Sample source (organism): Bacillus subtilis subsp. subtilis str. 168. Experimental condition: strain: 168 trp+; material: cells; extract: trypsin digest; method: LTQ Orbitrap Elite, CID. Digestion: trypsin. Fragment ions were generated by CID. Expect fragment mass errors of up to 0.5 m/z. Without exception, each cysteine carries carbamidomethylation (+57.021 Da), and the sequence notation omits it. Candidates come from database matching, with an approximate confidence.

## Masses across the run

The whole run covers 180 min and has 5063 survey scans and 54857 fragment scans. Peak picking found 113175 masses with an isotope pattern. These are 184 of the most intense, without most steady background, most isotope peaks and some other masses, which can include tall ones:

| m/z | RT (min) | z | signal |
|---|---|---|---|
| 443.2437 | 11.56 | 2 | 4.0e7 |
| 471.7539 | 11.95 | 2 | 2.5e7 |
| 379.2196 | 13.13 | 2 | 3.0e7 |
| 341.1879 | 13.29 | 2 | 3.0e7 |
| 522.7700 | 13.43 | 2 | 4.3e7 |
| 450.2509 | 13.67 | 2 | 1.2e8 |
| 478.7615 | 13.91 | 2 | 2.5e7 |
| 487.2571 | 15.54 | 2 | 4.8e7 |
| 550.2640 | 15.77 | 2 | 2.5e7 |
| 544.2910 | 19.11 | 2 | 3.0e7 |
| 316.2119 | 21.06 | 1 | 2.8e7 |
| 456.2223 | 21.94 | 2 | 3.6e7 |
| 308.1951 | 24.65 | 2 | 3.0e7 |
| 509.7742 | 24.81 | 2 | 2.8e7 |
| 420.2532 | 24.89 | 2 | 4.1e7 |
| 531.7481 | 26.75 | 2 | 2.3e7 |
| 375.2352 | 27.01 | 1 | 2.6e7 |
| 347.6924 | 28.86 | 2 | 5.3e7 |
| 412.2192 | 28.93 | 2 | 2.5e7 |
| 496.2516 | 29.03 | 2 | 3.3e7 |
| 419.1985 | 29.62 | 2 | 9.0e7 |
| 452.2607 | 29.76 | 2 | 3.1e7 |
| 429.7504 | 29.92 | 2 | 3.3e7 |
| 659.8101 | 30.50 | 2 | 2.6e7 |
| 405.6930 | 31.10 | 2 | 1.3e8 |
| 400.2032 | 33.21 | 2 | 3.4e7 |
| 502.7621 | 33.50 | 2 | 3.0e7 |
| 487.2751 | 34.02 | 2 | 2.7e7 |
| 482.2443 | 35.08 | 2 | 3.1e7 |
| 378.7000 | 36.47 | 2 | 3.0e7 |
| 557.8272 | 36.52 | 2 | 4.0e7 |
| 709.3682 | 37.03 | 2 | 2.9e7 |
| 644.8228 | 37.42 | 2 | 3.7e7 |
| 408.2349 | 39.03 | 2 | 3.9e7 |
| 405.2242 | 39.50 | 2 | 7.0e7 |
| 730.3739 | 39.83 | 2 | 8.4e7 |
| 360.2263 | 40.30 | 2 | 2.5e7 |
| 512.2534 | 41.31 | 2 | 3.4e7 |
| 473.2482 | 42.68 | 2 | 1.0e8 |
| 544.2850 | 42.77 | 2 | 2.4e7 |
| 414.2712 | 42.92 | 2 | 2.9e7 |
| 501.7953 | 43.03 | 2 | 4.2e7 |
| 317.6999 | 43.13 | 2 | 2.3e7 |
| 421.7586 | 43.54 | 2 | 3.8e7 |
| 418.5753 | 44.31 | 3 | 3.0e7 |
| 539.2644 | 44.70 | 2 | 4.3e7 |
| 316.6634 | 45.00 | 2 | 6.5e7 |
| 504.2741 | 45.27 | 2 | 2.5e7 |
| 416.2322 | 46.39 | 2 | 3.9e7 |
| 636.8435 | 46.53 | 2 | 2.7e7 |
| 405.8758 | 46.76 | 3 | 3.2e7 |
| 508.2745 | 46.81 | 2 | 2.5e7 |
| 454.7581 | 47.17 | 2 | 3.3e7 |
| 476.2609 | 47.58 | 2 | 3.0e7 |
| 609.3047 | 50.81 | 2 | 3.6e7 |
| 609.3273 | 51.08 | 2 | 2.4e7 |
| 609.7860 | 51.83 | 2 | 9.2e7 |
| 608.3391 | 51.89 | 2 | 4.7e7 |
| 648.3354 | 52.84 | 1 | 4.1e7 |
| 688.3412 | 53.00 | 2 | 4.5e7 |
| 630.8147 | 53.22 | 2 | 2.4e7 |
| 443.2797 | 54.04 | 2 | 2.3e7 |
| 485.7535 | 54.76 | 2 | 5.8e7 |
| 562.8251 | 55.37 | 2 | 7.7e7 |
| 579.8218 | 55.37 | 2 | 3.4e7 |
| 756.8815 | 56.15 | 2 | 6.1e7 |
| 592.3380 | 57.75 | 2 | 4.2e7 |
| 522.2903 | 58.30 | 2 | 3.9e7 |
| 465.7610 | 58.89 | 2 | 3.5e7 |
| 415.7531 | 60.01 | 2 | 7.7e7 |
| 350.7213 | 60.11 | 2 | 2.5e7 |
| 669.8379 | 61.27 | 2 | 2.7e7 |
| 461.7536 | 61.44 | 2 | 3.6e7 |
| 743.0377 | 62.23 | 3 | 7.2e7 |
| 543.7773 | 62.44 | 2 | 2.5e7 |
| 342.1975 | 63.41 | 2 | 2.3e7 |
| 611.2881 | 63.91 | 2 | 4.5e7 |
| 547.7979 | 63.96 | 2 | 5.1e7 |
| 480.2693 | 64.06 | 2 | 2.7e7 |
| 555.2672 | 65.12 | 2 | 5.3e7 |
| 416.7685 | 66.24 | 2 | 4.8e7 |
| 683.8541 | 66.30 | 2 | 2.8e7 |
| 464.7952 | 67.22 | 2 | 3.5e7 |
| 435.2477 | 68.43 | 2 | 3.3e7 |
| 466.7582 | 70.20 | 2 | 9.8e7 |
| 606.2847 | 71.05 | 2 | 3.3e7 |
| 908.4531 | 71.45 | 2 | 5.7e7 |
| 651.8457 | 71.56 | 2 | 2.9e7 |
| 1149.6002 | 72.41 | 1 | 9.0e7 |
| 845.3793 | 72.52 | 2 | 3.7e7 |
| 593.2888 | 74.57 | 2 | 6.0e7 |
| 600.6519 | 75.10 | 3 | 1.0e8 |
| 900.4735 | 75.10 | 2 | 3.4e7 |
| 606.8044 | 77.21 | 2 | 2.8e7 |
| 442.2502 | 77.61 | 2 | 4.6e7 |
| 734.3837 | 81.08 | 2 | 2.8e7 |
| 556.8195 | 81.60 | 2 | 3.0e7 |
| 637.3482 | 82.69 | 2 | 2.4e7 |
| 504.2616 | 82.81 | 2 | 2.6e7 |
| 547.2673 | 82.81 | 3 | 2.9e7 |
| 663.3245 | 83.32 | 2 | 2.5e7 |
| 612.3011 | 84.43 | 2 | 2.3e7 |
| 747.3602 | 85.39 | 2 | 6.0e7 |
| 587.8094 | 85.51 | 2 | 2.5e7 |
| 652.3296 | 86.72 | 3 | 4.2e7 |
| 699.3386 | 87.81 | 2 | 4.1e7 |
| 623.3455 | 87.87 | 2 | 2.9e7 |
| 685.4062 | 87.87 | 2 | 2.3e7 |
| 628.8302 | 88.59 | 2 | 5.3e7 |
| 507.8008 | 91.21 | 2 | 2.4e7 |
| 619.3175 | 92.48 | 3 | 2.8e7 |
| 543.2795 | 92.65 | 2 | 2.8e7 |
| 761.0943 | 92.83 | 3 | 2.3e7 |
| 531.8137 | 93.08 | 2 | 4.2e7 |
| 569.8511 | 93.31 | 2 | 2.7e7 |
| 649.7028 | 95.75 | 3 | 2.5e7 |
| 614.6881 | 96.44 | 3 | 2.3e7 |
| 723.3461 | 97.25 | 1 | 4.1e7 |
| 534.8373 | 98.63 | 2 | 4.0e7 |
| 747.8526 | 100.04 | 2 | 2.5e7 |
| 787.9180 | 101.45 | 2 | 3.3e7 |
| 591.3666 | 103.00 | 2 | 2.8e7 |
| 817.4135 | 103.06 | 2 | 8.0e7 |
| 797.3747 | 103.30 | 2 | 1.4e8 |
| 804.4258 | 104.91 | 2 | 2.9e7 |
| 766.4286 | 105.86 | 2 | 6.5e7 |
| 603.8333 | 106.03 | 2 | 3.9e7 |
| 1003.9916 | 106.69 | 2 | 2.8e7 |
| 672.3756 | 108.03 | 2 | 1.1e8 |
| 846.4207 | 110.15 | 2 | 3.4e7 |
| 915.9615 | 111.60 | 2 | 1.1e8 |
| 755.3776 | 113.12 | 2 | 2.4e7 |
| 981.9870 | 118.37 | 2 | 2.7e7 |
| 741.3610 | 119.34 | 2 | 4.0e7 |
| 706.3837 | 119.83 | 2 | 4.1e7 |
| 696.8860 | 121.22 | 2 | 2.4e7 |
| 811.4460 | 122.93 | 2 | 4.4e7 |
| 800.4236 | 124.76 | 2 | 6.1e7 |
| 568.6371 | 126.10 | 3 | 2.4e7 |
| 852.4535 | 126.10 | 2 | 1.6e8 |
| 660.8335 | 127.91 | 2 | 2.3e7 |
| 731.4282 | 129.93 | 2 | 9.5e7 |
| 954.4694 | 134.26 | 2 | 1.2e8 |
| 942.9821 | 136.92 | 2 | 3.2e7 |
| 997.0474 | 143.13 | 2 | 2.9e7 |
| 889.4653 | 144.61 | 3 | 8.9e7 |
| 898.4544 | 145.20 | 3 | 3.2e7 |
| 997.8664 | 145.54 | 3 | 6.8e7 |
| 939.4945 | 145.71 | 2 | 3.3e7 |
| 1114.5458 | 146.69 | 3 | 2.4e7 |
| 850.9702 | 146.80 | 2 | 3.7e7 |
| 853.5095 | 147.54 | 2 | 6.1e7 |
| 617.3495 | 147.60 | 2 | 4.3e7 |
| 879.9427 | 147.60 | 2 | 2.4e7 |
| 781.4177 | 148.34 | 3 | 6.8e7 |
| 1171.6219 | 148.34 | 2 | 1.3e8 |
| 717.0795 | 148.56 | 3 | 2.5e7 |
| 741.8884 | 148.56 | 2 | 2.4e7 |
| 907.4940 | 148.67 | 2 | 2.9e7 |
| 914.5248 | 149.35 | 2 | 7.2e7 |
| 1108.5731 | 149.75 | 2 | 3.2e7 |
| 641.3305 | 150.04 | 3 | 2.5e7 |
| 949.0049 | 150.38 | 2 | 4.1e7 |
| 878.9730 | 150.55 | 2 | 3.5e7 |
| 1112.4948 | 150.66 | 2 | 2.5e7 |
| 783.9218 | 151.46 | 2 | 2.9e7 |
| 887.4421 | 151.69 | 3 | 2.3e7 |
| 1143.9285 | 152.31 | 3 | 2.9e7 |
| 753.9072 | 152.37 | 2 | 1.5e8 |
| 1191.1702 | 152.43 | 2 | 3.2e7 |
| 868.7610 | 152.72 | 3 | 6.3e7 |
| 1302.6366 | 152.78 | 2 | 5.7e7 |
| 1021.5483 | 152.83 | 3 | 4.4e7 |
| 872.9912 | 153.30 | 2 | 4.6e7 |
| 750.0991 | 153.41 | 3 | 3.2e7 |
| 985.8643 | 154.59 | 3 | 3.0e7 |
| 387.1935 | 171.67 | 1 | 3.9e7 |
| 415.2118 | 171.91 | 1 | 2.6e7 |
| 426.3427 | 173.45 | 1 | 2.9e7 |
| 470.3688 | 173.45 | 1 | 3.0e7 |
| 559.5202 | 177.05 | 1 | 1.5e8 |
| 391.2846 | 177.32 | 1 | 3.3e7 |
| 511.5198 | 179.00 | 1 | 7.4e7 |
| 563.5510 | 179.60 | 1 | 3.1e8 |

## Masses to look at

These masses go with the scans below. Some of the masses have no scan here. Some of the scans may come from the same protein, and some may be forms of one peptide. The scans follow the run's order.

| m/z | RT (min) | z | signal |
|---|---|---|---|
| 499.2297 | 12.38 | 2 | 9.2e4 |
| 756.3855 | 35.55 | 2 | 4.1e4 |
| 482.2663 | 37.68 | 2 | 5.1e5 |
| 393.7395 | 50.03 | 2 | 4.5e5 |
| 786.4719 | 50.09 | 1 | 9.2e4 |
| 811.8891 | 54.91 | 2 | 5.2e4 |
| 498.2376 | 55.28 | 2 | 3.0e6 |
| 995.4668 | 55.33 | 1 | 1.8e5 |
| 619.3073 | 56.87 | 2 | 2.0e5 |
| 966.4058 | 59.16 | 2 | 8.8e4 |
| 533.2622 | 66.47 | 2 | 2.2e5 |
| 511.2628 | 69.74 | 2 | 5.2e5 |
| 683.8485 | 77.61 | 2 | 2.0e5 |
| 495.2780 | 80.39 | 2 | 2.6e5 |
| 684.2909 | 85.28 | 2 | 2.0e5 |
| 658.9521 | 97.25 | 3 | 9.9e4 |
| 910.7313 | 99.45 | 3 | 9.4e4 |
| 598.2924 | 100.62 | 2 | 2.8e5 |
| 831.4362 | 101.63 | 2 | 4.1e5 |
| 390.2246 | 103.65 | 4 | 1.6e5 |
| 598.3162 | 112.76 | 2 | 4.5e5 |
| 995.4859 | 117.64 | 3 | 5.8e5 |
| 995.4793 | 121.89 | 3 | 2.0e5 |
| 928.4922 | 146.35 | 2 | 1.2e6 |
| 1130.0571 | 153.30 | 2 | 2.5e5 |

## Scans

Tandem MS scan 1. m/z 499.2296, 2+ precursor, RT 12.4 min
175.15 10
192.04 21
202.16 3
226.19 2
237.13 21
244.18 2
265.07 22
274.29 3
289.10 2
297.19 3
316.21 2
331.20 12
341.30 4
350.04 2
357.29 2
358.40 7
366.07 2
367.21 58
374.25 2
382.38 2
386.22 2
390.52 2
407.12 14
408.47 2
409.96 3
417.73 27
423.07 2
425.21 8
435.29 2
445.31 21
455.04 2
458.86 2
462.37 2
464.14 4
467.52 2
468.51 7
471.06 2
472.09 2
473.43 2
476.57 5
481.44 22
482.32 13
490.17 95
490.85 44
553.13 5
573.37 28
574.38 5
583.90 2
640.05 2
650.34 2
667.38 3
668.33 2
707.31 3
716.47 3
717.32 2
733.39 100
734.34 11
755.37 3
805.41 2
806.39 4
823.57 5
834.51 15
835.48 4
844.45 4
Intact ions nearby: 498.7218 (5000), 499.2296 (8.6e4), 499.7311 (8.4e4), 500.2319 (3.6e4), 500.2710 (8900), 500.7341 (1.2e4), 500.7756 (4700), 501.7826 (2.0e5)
Peaks accounted for: 175.15 is y1, 274.29 is y2, 331.20 is y3, 445.31 is y4, 573.37 is y5, 733.39 is y6, 367.21 is y6^2, 834.51 is y7, 417.73 is y7^2, 265.07 is b2, 425.21 is b3, 667.38 is b5, 407.12 is b3-18, 650.34 is b5-17, 707.31 is b6-17, 805.41 is b7-18, 806.39 is b7-17, 237.13 is a2, 490.17 is prec-18^2, 574.38 is y5+i, 734.34 is y6+i, 835.48 is y7+i
Shortlist:
* YTCQNGVR: confident, 99%
From: Uncharacterized zinc protease YmxG (ymxG, Q04805)

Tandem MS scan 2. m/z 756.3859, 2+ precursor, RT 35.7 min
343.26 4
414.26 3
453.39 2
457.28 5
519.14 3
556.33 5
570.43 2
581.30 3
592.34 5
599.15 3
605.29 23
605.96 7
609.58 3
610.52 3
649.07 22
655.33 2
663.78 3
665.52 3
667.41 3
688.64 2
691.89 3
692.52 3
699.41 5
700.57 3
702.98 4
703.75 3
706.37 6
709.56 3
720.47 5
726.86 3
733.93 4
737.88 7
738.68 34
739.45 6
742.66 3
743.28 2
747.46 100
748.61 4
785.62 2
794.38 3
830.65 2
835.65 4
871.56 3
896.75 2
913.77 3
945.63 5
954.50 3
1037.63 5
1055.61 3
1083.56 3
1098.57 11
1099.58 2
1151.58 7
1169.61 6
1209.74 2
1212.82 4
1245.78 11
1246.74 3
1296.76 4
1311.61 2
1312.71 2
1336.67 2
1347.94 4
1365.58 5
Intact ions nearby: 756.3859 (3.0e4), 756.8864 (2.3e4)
Peaks accounted for: 343.26 is y3, 457.28 is y4, 570.43 is y5, 1098.57 is y10, 1245.78 is y11, 691.89 is y12^2, 414.26 is b3, 1055.61 is b9, 1169.61 is b10, 1365.58 is b12, 581.30 is b5-18, 1151.58 is b10-18, 747.46 is prec-18^2, 1099.58 is y10+i, 1246.74 is y11+i
Shortlist:
* EHFGQQNTINPVK: confident, 99%
From: SPbeta prophage-derived uncharacterized protein YopQ (yopQ, O34448)

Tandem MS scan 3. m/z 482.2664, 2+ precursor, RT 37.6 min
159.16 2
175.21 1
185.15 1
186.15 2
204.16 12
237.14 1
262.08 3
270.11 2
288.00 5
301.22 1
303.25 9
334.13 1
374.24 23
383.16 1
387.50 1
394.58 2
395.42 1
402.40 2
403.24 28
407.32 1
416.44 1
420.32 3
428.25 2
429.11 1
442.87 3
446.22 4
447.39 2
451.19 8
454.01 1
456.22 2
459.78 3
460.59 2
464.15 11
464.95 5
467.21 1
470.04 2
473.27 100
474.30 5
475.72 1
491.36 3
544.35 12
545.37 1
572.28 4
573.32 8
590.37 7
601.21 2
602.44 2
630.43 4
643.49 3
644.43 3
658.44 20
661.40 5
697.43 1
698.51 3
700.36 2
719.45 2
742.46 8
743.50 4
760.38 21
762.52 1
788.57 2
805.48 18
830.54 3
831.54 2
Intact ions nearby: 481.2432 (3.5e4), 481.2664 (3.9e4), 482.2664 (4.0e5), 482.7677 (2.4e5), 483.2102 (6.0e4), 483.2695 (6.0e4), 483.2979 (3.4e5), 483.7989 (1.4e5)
Peaks accounted for: none
Shortlist: unknown

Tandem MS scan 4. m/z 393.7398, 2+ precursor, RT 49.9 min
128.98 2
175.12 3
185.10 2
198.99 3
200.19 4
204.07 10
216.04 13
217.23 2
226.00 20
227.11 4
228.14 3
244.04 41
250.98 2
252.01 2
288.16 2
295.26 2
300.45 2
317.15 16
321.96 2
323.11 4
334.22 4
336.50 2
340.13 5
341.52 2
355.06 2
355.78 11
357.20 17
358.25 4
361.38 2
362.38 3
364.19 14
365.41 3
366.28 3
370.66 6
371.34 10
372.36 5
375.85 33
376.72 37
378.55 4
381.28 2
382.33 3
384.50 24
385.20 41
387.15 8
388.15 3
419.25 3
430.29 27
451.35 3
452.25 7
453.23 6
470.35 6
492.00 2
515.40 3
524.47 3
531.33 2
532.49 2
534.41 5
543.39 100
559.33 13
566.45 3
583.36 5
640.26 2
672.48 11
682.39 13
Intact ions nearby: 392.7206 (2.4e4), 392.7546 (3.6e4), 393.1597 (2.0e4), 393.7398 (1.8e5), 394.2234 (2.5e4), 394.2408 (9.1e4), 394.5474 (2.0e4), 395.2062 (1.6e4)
Peaks accounted for: 204.07 is y2, 317.15 is y3, 430.29 is y4, 543.39 is y5, 672.48 is y6, 244.04 is b2, 357.20 is b3, 470.35 is b4, 583.36 is b5, 226.00 is b2-18, 340.13 is b3-17, 452.25 is b4-18, 216.04 is a2, 385.20 is prec-18^2, 358.25 is b3+i
Shortlist:
* NELLLGK: confident, 99%
From: Uncharacterized zinc protease YmxG (ymxG, Q04805)

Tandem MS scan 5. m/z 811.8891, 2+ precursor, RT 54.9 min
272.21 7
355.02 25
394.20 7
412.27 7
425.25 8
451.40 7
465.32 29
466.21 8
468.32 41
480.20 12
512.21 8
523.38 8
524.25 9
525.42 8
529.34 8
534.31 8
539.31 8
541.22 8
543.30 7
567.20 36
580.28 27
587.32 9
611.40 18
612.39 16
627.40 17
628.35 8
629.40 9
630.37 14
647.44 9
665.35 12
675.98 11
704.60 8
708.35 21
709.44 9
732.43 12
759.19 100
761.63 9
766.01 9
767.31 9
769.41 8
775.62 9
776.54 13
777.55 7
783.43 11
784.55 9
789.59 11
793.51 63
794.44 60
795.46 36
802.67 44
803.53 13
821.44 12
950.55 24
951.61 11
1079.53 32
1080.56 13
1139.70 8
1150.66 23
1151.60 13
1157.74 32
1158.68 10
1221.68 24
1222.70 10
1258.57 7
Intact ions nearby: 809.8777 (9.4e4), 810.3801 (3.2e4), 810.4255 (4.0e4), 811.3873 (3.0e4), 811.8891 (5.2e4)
Peaks accounted for: 465.32 is y4, 580.28 is y5, 708.35 is y6, 821.44 is y7, 950.55 is y8, 1079.53 is y9, 1150.66 is y10, 1221.68 is y11, 611.40 is y11^2, 675.98 is y12^2, 732.43 is y13^2, 272.21 is b3, 543.30 is b6, 1157.74 is b11, 1258.57 is b12, 783.43 is b8-18, 1139.70 is b11-18, 802.67 is prec-18^2, 466.21 is y4+i, 709.44 is y6+i, 951.61 is y8+i, 1080.56 is y9+i, 1151.60 is y10+i, 1158.68 is b11+i, 1222.70 is y11+i
Shortlist:
* TGLEAAEELKDTGCK as its M+1 isotope: confident, 99%
From: Transcriptional regulatory protein DesR (desR, O34723)

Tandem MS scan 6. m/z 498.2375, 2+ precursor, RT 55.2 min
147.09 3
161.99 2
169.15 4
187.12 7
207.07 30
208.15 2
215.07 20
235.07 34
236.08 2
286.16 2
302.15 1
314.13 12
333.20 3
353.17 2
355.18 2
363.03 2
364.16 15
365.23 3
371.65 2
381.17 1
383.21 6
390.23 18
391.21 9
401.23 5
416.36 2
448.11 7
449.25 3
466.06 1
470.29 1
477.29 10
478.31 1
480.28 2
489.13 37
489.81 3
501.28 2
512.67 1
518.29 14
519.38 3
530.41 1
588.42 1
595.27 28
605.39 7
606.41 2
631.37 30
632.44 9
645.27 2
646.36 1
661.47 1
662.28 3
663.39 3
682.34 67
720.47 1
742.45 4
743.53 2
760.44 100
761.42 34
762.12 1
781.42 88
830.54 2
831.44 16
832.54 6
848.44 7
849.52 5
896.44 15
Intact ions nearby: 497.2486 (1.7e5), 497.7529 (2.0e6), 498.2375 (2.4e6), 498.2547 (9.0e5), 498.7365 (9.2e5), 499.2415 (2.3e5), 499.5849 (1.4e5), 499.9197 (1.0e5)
Peaks accounted for: 147.09 is y1, 333.20 is y3, 448.11 is y4, 595.27 is y5, 682.34 is y6, 781.42 is y7, 896.44 is y8, 215.07 is b2, 314.13 is b3, 401.23 is b4, 663.39 is b6, 383.21 is b4-18, 645.27 is b6-18, 831.44 is b8-18, 187.12 is a2, 489.13 is prec-18^2, 449.25 is y4+i, 646.36 is b6-18+i, 832.54 is b8-18+i
Shortlist:
* VDVSFDADK: confident, 99%
From: Copper chaperone CopZ (copZ, O32221)

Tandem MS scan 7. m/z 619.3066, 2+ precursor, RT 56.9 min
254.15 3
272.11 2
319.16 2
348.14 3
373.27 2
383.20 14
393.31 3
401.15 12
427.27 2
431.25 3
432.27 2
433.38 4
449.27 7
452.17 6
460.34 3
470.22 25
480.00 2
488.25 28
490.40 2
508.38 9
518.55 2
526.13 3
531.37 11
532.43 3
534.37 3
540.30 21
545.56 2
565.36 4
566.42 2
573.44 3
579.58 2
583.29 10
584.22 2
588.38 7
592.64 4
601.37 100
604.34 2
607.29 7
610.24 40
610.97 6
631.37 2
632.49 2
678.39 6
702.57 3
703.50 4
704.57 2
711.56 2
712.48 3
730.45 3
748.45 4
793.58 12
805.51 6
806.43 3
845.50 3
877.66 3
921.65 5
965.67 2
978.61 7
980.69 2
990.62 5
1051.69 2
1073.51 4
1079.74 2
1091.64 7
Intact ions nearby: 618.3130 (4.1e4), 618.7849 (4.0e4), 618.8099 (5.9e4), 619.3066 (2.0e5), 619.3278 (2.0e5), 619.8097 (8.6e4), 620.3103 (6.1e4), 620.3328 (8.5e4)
Peaks accounted for: 393.31 is y3, 508.38 is y4, 678.39 is y6, 793.58 is y7, 921.65 is y8, 978.61 is y9, 1079.74 is y10, 540.30 is y10^2, 631.37 is b7, 730.45 is b8, 845.50 is b9, 1091.64 is b11, 531.37 is y10-18^2, 427.27 is b5-18, 712.48 is b8-18, 1073.51 is b11-18, 610.24 is prec-18^2
Shortlist:
* GTTGQDAVDFVK: confident, 99%
From: Transcriptional regulatory protein DesR (desR, O34723)

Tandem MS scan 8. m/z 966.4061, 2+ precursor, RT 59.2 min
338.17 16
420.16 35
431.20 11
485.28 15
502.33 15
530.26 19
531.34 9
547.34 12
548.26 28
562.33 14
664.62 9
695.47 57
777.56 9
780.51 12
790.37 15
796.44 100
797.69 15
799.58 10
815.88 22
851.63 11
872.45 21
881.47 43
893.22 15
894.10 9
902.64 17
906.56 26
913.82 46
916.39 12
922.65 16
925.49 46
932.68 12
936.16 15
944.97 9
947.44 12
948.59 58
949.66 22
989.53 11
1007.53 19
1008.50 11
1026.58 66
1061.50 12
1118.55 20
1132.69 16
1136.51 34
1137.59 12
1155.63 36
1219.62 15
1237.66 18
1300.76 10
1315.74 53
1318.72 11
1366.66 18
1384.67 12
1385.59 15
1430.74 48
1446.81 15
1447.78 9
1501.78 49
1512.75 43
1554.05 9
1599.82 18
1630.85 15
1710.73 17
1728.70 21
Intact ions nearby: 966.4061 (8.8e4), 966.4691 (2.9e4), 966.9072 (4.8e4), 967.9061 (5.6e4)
Peaks accounted for: 420.16 is y4, 548.26 is y5, 695.47 is y6, 796.44 is y7, 925.49 is y8, 1026.58 is y9, 1155.63 is y10, 1315.74 is y11, 1430.74 is y12, 1501.78 is y13, 1630.85 is y14, 815.88 is y14^2, 881.47 is y15^2, 431.20 is b4, 502.33 is b5, 777.56 is b7, 906.56 is b8, 1007.53 is b9, 1136.51 is b10, 1237.66 is b11, 1384.67 is b12, 1512.75 is b13, 1599.82 is b14, 1728.70 is b15, 989.53 is b9-18, 1118.55 is b10-18, 1219.62 is b11-18, 1366.66 is b12-18, 1710.73 is b15-18, 1008.50 is b9+i, 1137.59 is b10+i
Shortlist:
* AVMEADCETETFQSEGK: confident, 99%
From: Uncharacterized protein YhbE (yhbE, P39132)

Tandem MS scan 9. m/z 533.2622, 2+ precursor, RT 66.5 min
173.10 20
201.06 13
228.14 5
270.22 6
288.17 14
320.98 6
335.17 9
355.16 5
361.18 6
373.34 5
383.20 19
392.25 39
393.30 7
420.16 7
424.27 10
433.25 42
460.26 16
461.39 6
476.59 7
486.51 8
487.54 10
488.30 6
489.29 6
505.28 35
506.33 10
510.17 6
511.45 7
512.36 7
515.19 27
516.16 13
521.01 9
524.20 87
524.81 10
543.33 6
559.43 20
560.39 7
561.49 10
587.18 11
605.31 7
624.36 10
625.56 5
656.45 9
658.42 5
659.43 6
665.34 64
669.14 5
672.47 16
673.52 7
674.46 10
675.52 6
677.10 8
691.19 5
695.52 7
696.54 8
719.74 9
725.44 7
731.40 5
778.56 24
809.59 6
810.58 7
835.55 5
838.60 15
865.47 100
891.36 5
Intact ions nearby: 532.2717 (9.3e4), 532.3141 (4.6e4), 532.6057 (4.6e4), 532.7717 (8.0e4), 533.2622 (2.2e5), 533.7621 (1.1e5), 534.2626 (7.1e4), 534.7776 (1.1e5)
Peaks accounted for: 335.17 is y2, 392.25 is y3, 505.28 is y4, 665.34 is y5, 778.56 is y6, 865.47 is y7, 433.25 is y7^2, 201.06 is b2, 288.17 is b3, 674.46 is b6, 731.40 is b7, 891.36 is b8, 424.27 is y7-18^2, 270.22 is b3-18, 383.20 is b4-18, 543.33 is b5-18, 656.45 is b6-18, 173.10 is a2, 373.34 is a4, 524.20 is prec-18^2, 393.30 is y3+i, 506.33 is y4+i
Shortlist:
* SLSLCLGCR: confident, 99%
From: Probable glycolate oxidase iron-sulfur subunit (glcF, P94534)

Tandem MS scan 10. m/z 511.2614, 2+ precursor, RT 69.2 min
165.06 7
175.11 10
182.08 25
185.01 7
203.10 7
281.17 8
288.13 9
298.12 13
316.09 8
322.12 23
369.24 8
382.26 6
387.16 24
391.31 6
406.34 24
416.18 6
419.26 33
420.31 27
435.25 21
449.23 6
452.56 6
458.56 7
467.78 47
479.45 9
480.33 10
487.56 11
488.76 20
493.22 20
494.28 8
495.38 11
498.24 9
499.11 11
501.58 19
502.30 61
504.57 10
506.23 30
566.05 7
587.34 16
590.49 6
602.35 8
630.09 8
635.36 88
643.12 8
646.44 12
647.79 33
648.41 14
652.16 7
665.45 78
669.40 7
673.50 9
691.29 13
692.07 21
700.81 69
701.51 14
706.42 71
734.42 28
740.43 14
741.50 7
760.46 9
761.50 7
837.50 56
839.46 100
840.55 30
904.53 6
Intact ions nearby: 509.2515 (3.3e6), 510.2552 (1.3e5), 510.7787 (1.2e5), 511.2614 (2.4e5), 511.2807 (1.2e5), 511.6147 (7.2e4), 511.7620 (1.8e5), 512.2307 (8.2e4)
Peaks accounted for: 175.11 is y1, 322.12 is y2, 435.25 is y3, 506.23 is y4, 635.36 is y5, 706.42 is y6, 837.50 is y7, 419.26 is y7^2, 467.78 is y8^2, 185.01 is b2, 316.09 is b3, 387.16 is b4, 587.34 is b6, 298.12 is b3-18, 369.24 is b4-18, 498.24 is b5-18, 288.13 is a3, 502.30 is prec-18^2
Shortlist:
* SPMAEAIFR: confident, 99%
From: Low molecular weight protein-tyrosine-phosphatase YfkJ (yfkJ, O35016)

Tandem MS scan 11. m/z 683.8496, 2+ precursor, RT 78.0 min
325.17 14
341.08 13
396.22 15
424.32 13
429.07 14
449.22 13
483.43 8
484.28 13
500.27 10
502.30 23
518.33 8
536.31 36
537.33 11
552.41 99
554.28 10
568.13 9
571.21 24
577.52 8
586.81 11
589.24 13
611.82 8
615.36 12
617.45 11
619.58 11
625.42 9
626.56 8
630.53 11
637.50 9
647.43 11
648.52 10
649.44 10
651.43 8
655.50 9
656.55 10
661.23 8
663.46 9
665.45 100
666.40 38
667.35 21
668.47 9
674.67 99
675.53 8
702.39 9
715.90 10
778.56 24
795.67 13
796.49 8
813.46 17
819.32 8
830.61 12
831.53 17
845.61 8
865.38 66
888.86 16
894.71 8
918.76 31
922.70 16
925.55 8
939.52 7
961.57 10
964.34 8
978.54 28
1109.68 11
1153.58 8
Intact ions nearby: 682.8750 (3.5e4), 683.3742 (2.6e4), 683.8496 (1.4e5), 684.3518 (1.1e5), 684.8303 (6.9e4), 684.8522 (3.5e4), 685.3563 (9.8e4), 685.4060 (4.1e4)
Peaks accounted for: 449.22 is y4, 536.31 is y5, 665.45 is y6, 778.56 is y7, 865.38 is y8, 978.54 is y9, 1109.68 is y10, 611.82 is y11^2, 655.50 is y12^2, 502.30 is b5, 589.24 is b6, 702.39 is b7, 831.53 is b8, 918.76 is b9, 518.33 is y5-18, 484.28 is b5-18, 813.46 is b8-18, 674.67 is prec-18^2, 537.33 is y5+i, 666.40 is y6+i
Shortlist:
* GSLMLSLESTNSK: confident, 99%
From: Uncharacterized zinc protease YmxG (ymxG, Q04805)

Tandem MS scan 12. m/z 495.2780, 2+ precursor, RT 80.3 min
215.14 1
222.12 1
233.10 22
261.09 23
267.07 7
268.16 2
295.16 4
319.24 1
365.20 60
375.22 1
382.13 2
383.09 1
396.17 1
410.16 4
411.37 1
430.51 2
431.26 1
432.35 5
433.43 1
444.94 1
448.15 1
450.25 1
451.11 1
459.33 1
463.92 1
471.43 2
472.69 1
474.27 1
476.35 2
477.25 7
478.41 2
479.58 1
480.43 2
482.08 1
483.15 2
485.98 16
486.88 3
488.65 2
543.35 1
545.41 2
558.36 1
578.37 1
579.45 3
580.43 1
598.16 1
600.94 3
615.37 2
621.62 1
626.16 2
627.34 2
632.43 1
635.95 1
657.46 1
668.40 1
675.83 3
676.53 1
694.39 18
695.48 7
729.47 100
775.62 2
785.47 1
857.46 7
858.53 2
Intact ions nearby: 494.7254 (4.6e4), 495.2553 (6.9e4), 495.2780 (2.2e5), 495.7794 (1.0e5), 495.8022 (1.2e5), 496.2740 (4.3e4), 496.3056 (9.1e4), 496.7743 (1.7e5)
Peaks accounted for: 432.35 is y4, 729.47 is y7, 365.20 is y7^2, 261.09 is b2, 694.39 is b7-18, 233.10 is a2, 485.98 is prec-18^2, 433.43 is y4+i, 695.48 is b7-18+i
Shortlist:
* FLPSIGPMK: confident, 98%
From: Probable glycolate oxidase iron-sulfur subunit (glcF, P94534)

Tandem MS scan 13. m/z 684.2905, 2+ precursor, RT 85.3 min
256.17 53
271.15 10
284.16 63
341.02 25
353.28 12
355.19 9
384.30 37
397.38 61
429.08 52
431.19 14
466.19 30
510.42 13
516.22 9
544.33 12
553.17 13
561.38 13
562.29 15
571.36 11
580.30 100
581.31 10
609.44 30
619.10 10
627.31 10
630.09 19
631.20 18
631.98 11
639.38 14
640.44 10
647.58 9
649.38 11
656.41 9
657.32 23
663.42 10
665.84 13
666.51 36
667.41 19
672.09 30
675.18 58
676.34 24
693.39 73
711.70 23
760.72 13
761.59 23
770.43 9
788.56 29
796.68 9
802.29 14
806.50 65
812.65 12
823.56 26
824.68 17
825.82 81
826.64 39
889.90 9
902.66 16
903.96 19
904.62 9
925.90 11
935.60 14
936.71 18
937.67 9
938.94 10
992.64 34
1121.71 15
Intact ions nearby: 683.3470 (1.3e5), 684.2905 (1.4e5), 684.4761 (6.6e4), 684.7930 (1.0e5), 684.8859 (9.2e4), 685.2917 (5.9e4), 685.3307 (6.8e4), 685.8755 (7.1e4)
Peaks accounted for: 466.19 is y3, 580.30 is y4, 693.39 is y5, 806.50 is y6, 935.60 is y7, 992.64 is y8, 1121.71 is y9, 561.38 is y9^2, 619.10 is y10^2, 788.56 is b7, 544.33 is b5-18, 657.32 is b6-18, 770.43 is b7-18, 562.29 is b5 or y4-18, 581.31 is y4+i
Shortlist:
* MDEGELLNCMR: confident, 99%
From: Probable glycolate oxidase iron-sulfur subunit (glcF, P94534)

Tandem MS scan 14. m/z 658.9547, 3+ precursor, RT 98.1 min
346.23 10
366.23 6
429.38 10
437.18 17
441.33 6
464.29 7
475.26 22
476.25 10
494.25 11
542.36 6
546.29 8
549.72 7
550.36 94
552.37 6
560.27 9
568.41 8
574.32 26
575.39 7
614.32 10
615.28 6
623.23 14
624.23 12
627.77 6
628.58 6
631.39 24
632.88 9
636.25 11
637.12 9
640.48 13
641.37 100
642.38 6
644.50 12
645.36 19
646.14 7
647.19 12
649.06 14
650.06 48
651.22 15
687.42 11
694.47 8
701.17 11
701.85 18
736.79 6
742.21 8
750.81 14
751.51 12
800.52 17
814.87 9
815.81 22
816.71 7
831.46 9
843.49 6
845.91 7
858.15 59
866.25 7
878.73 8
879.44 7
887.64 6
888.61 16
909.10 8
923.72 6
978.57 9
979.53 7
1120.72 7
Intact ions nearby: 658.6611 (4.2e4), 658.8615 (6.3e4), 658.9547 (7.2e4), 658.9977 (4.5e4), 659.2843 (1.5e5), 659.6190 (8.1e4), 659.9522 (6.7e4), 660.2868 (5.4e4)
Peaks accounted for: none
Shortlist: unidentified

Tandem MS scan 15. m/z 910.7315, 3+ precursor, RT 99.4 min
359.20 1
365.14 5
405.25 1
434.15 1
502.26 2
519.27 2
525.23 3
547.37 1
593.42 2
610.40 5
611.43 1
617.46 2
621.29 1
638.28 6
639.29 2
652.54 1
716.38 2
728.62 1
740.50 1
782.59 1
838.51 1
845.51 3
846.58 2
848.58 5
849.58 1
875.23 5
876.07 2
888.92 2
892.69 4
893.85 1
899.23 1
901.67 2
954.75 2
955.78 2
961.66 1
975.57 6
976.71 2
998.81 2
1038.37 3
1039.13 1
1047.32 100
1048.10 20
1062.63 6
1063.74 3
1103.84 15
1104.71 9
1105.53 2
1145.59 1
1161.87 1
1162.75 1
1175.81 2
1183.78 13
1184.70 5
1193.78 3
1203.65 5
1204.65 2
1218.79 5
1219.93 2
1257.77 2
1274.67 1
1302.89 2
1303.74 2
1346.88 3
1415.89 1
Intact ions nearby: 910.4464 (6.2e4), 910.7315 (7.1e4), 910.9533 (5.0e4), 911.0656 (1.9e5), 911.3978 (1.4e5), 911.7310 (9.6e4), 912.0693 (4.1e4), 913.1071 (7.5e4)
Peaks accounted for: 875.23 is y15^2, 1047.32 is y18^2, 1103.84 is y19^2, 1183.78 is y20^2, 365.14 is b3, 525.23 is b4, 638.28 is b5, 639.29 is b5+i
Shortlist:
* CGFCLPSCPTYIESGFQETHSPR: probable, 90%
From: Probable glycolate oxidase iron-sulfur subunit (glcF, P94534)

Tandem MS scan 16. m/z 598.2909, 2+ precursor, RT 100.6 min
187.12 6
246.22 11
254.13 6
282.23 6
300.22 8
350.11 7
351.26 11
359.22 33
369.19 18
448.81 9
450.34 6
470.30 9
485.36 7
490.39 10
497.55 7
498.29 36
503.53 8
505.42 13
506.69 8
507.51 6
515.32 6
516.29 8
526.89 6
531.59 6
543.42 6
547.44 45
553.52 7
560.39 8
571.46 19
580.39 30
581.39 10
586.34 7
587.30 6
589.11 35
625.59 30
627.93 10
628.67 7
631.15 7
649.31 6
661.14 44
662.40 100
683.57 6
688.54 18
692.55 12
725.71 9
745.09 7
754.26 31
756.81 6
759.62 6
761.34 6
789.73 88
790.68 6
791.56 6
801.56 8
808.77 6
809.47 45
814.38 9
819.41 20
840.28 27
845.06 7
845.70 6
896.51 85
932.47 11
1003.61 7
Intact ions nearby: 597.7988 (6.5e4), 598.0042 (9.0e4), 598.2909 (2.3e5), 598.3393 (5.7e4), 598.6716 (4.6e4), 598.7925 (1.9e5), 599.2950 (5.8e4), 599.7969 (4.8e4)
Peaks accounted for: 246.22 is y2, 359.22 is y3, 490.39 is y4, 547.44 is y5, 662.40 is y6, 809.47 is y7, 896.51 is y8, 448.81 is y8^2, 505.42 is y9^2, 187.12 is b2, 300.22 is b3, 649.31 is b6, 282.23 is b3-18, 369.19 is b4-18, 516.29 is b5-18, 819.41 is b8-18, 932.47 is b9-18, 1003.61 is b10-18, 589.11 is prec-18^2
Shortlist:
* EGISFDGMLAR: confident, 99%
From: Low molecular weight protein-tyrosine-phosphatase YfkJ (yfkJ, O35016)

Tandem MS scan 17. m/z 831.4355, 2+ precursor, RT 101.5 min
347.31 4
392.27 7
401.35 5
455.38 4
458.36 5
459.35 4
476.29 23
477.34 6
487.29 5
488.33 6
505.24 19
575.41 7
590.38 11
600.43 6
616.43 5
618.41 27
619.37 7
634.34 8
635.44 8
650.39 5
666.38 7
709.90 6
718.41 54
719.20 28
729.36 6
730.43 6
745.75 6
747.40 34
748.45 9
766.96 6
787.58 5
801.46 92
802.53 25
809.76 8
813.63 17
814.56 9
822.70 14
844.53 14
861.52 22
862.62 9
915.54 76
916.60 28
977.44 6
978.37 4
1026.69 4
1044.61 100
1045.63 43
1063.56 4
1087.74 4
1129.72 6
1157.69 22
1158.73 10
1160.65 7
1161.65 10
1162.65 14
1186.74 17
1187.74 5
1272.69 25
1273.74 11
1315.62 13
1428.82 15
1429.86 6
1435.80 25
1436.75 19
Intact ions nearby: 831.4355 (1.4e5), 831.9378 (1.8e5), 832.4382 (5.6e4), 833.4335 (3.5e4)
Peaks accounted for: 347.31 is y3, 476.29 is y4, 575.41 is y5, 801.46 is y7, 401.35 is y7^2, 915.54 is y8, 1044.61 is y9, 1157.69 is y10, 1272.69 is y11, 1435.80 is y12, 718.41 is y12^2, 505.24 is b4, 618.41 is b5, 747.40 is b6, 861.52 is b7, 1186.74 is b10, 1315.62 is b11, 1428.82 is b12, 392.27 is y7-18^2, 1026.69 is y9-18, 487.29 is b4-18, 488.33 is b4-17, 600.43 is b5-18, 729.36 is b6-18, 730.43 is b6-17, 844.53 is b7-17, 590.38 is a5, 822.70 is prec-18^2, 619.37 is b5+i, 748.45 is b6+i, 802.53 is y7+i, 862.62 is b7+i, 916.60 is y8+i, 1045.63 is y9+i, 1158.73 is y10+i, 1187.74 is b10+i, 1273.74 is y11+i, 1429.86 is b12+i, 1436.75 is y12+i
Shortlist:
* LIYDIENPEVEISK: confident, 99%
From: SPbeta prophage-derived uncharacterized protein YopQ (yopQ, O34448)

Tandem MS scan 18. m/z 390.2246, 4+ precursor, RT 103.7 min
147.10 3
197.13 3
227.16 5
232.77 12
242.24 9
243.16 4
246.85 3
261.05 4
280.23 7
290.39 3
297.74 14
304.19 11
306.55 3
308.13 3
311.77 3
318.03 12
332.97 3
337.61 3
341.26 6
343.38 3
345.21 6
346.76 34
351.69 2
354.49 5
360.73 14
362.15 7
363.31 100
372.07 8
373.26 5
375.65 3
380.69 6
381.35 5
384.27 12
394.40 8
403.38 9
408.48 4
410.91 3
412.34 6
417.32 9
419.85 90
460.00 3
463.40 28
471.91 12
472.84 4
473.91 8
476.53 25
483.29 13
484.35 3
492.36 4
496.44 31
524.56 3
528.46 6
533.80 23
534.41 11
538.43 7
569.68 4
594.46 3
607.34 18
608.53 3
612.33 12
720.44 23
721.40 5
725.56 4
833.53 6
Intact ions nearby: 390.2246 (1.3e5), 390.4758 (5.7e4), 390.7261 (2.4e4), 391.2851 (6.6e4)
Peaks accounted for: 147.10 is y1, 341.26 is y3, 412.34 is y4, 483.29 is y5, 242.24 is y5^2, 612.33 is y6, 725.56 is y7, 363.31 is y7^2, 419.85 is y8^2, 476.53 is y9^2, 318.03 is y9^3, 533.80 is y10^2, 463.40 is y13^3, 496.44 is y14^3, 308.13 is b3, 492.36 is b5, 607.34 is b6, 304.19 is b6^2, 720.44 is b7, 360.73 is b7^2, 833.53 is b8, 417.32 is b8^2, 473.91 is b9^2, 538.43 is b10^2, 403.38 is b4-18, 484.35 is y5+i, 608.53 is b6+i, 721.40 is b7+i
Shortlist:
* AVHLADLLLEAAGHK: confident, 99%
From: Probable glycolate oxidase iron-sulfur subunit (glcF, P94534)

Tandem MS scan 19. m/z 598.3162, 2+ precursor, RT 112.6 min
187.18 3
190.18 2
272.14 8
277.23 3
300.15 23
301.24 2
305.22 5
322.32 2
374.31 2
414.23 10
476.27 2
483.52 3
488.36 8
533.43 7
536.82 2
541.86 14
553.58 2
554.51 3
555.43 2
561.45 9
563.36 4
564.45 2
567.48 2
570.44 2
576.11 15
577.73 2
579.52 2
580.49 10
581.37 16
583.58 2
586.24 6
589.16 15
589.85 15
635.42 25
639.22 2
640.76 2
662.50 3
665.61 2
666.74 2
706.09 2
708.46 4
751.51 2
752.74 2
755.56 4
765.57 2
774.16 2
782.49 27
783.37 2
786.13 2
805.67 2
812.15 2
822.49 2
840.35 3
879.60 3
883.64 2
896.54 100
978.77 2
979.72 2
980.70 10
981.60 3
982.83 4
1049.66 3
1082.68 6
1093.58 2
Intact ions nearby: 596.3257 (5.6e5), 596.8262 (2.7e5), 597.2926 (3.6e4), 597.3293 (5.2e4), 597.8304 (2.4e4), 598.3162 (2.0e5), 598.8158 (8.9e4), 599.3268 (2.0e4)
Peaks accounted for: 374.31 is y3, 488.36 is y4, 635.42 is y5, 782.49 is y6, 896.54 is y7, 1082.68 is y8, 541.86 is y8^2, 300.15 is b2, 414.23 is b3, 561.45 is b4, 708.46 is b5, 822.49 is b6, 1049.66 is b8, 879.60 is y7-17, 272.14 is a2, 589.16 is prec-18^2, 783.37 is y6+i
Shortlist:
* IWNFFNNLK: confident, 99%
From: SPbeta prophage-derived uncharacterized protein YopQ (yopQ, O34448)

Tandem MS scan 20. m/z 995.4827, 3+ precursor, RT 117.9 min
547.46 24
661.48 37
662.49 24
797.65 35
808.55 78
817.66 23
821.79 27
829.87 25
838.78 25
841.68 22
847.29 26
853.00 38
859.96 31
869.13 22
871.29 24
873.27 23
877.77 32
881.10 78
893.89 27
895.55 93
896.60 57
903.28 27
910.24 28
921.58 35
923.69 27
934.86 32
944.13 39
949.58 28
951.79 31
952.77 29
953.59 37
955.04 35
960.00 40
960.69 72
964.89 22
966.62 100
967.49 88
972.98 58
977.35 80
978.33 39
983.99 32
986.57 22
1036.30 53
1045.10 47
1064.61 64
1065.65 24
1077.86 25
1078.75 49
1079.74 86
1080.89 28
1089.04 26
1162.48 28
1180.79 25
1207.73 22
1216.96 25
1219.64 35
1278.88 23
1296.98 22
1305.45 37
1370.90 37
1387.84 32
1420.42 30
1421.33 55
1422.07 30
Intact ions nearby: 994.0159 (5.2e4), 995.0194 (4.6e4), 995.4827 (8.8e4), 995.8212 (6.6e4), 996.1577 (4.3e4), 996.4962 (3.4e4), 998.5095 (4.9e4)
Peaks accounted for: 547.46 is y5, 661.48 is y6, 808.55 is y7, 895.55 is y8, 966.62 is y9, 1079.74 is y10, 1180.79 is y11, 960.69 is y18^2, 838.78 is b16^2, 953.59 is b18^2, 1089.04 is b21^2, 1219.64 is b23^2, 949.58 is y9-17, 903.28 is b17^2 or y17-18^2, 1296.98 is y24^2 or b25-18^2, 896.60 is y8+i, 1080.89 is y10+i
Shortlist:
* ATYGN[Deamidated]HSLGYPILGTEETLASFNGDSLR: possible, 55%
From: Uncharacterized zinc protease YmxG (ymxG, Q04805), if the peptide is right

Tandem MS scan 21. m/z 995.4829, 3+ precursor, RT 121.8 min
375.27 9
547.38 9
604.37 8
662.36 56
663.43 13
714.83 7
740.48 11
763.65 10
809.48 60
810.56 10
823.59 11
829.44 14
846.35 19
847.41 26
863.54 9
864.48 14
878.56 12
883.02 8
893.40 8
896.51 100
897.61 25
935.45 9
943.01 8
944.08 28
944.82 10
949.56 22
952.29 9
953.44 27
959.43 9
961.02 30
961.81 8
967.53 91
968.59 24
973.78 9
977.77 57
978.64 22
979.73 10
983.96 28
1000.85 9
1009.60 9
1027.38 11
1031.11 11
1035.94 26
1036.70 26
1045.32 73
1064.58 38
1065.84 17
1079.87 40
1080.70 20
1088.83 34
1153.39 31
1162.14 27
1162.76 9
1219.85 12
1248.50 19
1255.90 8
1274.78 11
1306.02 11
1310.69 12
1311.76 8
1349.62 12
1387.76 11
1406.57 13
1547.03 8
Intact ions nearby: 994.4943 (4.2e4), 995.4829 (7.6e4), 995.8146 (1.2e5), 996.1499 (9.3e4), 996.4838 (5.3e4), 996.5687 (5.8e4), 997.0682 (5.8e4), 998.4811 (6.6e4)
Peaks accounted for: 375.27 is y3, 547.38 is y5, 662.36 is y6, 809.48 is y7, 896.51 is y8, 967.53 is y9, 1310.69 is y12, 961.02 is y18^2, 1064.58 is b10, 1274.78 is b12, 1387.76 is b13, 953.44 is b18^2, 1009.60 is b19^2, 1045.32 is b20^2, 1088.83 is b21^2, 1219.85 is b23^2, 1248.50 is b24^2, 1306.02 is b25^2, 949.56 is y9-18, 944.08 is b18-18^2, 1079.87 is b21-18^2, 1153.39 is b22-18^2, 1162.14 is b22^2 or y22-18^2, 663.43 is y6+i, 810.56 is y7+i, 897.61 is y8+i, 968.59 is y9+i, 1311.76 is y12+i
Shortlist:
* ATYGNHSLGYPILGTEETLASFN[Deamidated]GDSLR: probable, 90%
From: Uncharacterized zinc protease YmxG (ymxG, Q04805)

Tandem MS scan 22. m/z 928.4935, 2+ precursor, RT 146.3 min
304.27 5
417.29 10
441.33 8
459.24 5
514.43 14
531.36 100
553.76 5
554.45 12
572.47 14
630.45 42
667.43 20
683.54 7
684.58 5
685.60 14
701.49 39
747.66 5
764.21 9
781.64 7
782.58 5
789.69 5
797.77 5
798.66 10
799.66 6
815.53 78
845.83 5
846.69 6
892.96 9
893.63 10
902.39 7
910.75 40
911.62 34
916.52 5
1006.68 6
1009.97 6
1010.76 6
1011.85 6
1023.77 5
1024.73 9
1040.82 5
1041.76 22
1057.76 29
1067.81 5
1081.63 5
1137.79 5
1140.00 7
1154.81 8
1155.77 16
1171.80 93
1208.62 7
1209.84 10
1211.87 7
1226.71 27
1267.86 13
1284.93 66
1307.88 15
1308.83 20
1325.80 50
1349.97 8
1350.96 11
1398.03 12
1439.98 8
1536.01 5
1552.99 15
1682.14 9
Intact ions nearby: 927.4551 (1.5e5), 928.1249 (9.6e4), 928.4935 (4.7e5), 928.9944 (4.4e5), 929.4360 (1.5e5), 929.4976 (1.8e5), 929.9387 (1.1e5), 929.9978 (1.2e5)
Peaks accounted for: 304.27 is y2, 417.29 is y3, 531.36 is y4, 630.45 is y5, 701.49 is y6, 815.53 is y7, 1057.76 is y9, 1171.80 is y10, 1284.93 is y11, 1398.03 is y12, 764.21 is y13^2, 459.24 is b4, 572.47 is b5, 685.60 is b6, 1041.76 is b9, 1155.77 is b10, 1226.71 is b11, 1325.80 is b12, 1439.98 is b13, 1552.99 is b14, 1682.14 is b15, 514.43 is y4-17, 683.54 is y6-18, 797.77 is y7-18, 798.66 is y7-17, 1040.82 is y9-17, 1154.81 is y10-17, 1267.86 is y11-17, 441.33 is b4-18, 554.45 is b5-18, 667.43 is b6-18, 781.64 is b7-18, 1023.77 is b9-18, 1024.73 is b9-17, 1137.79 is b10-18, 1208.62 is b11-18, 1209.84 is b11-17, 1307.88 is b12-18, 1308.83 is b12-17, 1536.01 is b14-17, 910.75 is b8-18 or y8-18
Shortlist:
* TLDEIINELNAVNLER: confident, 99%
From: Uncharacterized zinc protease YmxG (ymxG, Q04805)

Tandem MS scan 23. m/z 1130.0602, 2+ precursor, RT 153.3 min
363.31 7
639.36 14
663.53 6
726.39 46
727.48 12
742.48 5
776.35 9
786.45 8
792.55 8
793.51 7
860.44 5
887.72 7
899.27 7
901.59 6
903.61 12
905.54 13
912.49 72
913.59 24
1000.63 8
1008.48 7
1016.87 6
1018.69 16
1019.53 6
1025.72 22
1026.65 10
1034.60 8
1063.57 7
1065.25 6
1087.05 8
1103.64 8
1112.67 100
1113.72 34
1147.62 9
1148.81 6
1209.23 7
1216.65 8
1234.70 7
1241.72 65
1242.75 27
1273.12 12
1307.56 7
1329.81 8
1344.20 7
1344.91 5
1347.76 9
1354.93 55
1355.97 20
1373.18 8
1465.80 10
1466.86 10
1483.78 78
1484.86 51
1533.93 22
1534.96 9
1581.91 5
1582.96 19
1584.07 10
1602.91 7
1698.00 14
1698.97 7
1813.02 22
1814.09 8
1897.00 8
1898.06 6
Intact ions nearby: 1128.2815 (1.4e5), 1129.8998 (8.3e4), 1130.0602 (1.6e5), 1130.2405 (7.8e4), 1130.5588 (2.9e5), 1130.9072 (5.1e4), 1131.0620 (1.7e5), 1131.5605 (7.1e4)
Peaks accounted for: 363.31 is y3, 639.36 is y5, 726.39 is y6, 912.49 is y7, 1025.72 is y8, 1112.67 is y9, 1241.72 is y10, 1354.93 is y11, 1483.78 is y12, 742.48 is y12^2, 1582.96 is y13, 1698.00 is y14, 1813.02 is y15, 776.35 is b7, 905.54 is b8, 1018.69 is b9, 1147.62 is b10, 1234.70 is b11, 1347.76 is b12, 1533.93 is b13, 1897.00 is b16, 1465.80 is y12-18, 1466.86 is y12-17, 887.72 is b8-18, 1000.63 is b9-18, 1216.65 is b11-18, 1329.81 is b12-18, 1602.91 is b14-18, 727.48 is y6+i, 913.59 is y7+i, 1019.53 is b9+i, 1026.65 is y8+i, 1113.72 is y9+i, 1148.81 is b10+i, 1242.75 is y10+i, 1355.97 is y11+i, 1484.86 is y12+i, 1534.96 is b13+i, 1584.07 is y13+i, 1698.97 is y14+i, 1814.09 is y15+i, 1898.06 is b16+i
Shortlist:
* ILGYDDVELESLWSYLTDK: confident, 99%
From: Post-transcriptional regulator ComN (comN, O32049)

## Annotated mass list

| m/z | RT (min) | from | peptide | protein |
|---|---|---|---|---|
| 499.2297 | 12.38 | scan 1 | YTCQNGVR | ymxG |
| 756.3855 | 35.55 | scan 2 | EHFGQQNTINPVK | yopQ |
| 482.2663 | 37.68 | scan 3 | not assigned | - |
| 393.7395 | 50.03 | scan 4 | NELLLGK | ymxG |
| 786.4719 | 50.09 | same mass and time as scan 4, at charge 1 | NELLLGK | ymxG |
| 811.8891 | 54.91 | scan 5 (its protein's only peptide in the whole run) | TGLEAAEELKDTGCK as its M+1 isotope | desR (rests on one peptide) |
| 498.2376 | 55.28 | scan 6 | VDVSFDADK | copZ |
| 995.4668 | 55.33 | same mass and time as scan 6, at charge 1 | VDVSFDADK | copZ |
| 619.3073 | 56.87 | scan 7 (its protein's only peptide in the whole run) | GTTGQDAVDFVK | desR (rests on one peptide) |
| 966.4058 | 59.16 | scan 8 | AVMEADCETETFQSEGK | yhbE |
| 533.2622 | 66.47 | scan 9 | SLSLCLGCR | glcF |
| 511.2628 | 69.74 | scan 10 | SPMAEAIFR | yfkJ |
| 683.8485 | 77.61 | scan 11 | GSLMLSLESTNSK | ymxG |
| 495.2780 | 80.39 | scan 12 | FLPSIGPMK | glcF |
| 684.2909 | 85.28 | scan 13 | MDEGELLNCMR | glcF |
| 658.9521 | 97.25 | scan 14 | not assigned | - |
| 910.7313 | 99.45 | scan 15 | CGFCLPSCPTYIESGFQETHSPR | glcF |
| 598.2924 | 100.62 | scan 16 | EGISFDGMLAR | yfkJ |
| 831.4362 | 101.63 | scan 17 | LIYDIENPEVEISK | yopQ |
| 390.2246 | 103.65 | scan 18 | AVHLADLLLEAAGHK | glcF |
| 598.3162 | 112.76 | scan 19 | IWNFFNNLK | yopQ |
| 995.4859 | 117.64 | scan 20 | ATYGN[Deamidated]HSLGYPILGTEETLASFNGDSLR (uncertain) | ymxG, if the peptide is right |
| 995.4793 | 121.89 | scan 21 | ATYGNHSLGYPILGTEETLASFN[Deamidated]GDSLR | ymxG |
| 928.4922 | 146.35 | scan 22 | TLDEIINELNAVNLER | ymxG |
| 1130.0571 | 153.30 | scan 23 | ILGYDDVELESLWSYLTDK | comN |

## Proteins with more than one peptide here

- Scans 1, 4, 11, 21 and 22: 5 peptides of Uncharacterized zinc protease YmxG (ymxG, Q04805). These scans cover residues 5-12, 145-172, 340-352, 359-365 and 368-383 of its 409 residues. Scan 20 may belong here too.
- Scans 2, 17 and 19: 3 peptides of SPbeta prophage-derived uncharacterized protein YopQ (yopQ, O34448). These scans cover residues 51-64, 269-281 and 449-457 of its 460 residues.
- Scans 5 and 7: 2 peptides of Transcriptional regulatory protein DesR (desR, O34723). These scans cover residues 33-44 and 61-75 of its 199 residues.
- Scans 9, 12, 13, 15 and 18: 5 peptides of Probable glycolate oxidase iron-sulfur subunit (glcF, P94534). These scans cover residues 18-51, 74-82, 187-195 and 428-442 of its 444 residues.
- Scans 10 and 16: 2 peptides of Low molecular weight protein-tyrosine-phosphatase YfkJ (yfkJ, O35016). These scans cover residues 15-23 and 62-72 of its 156 residues.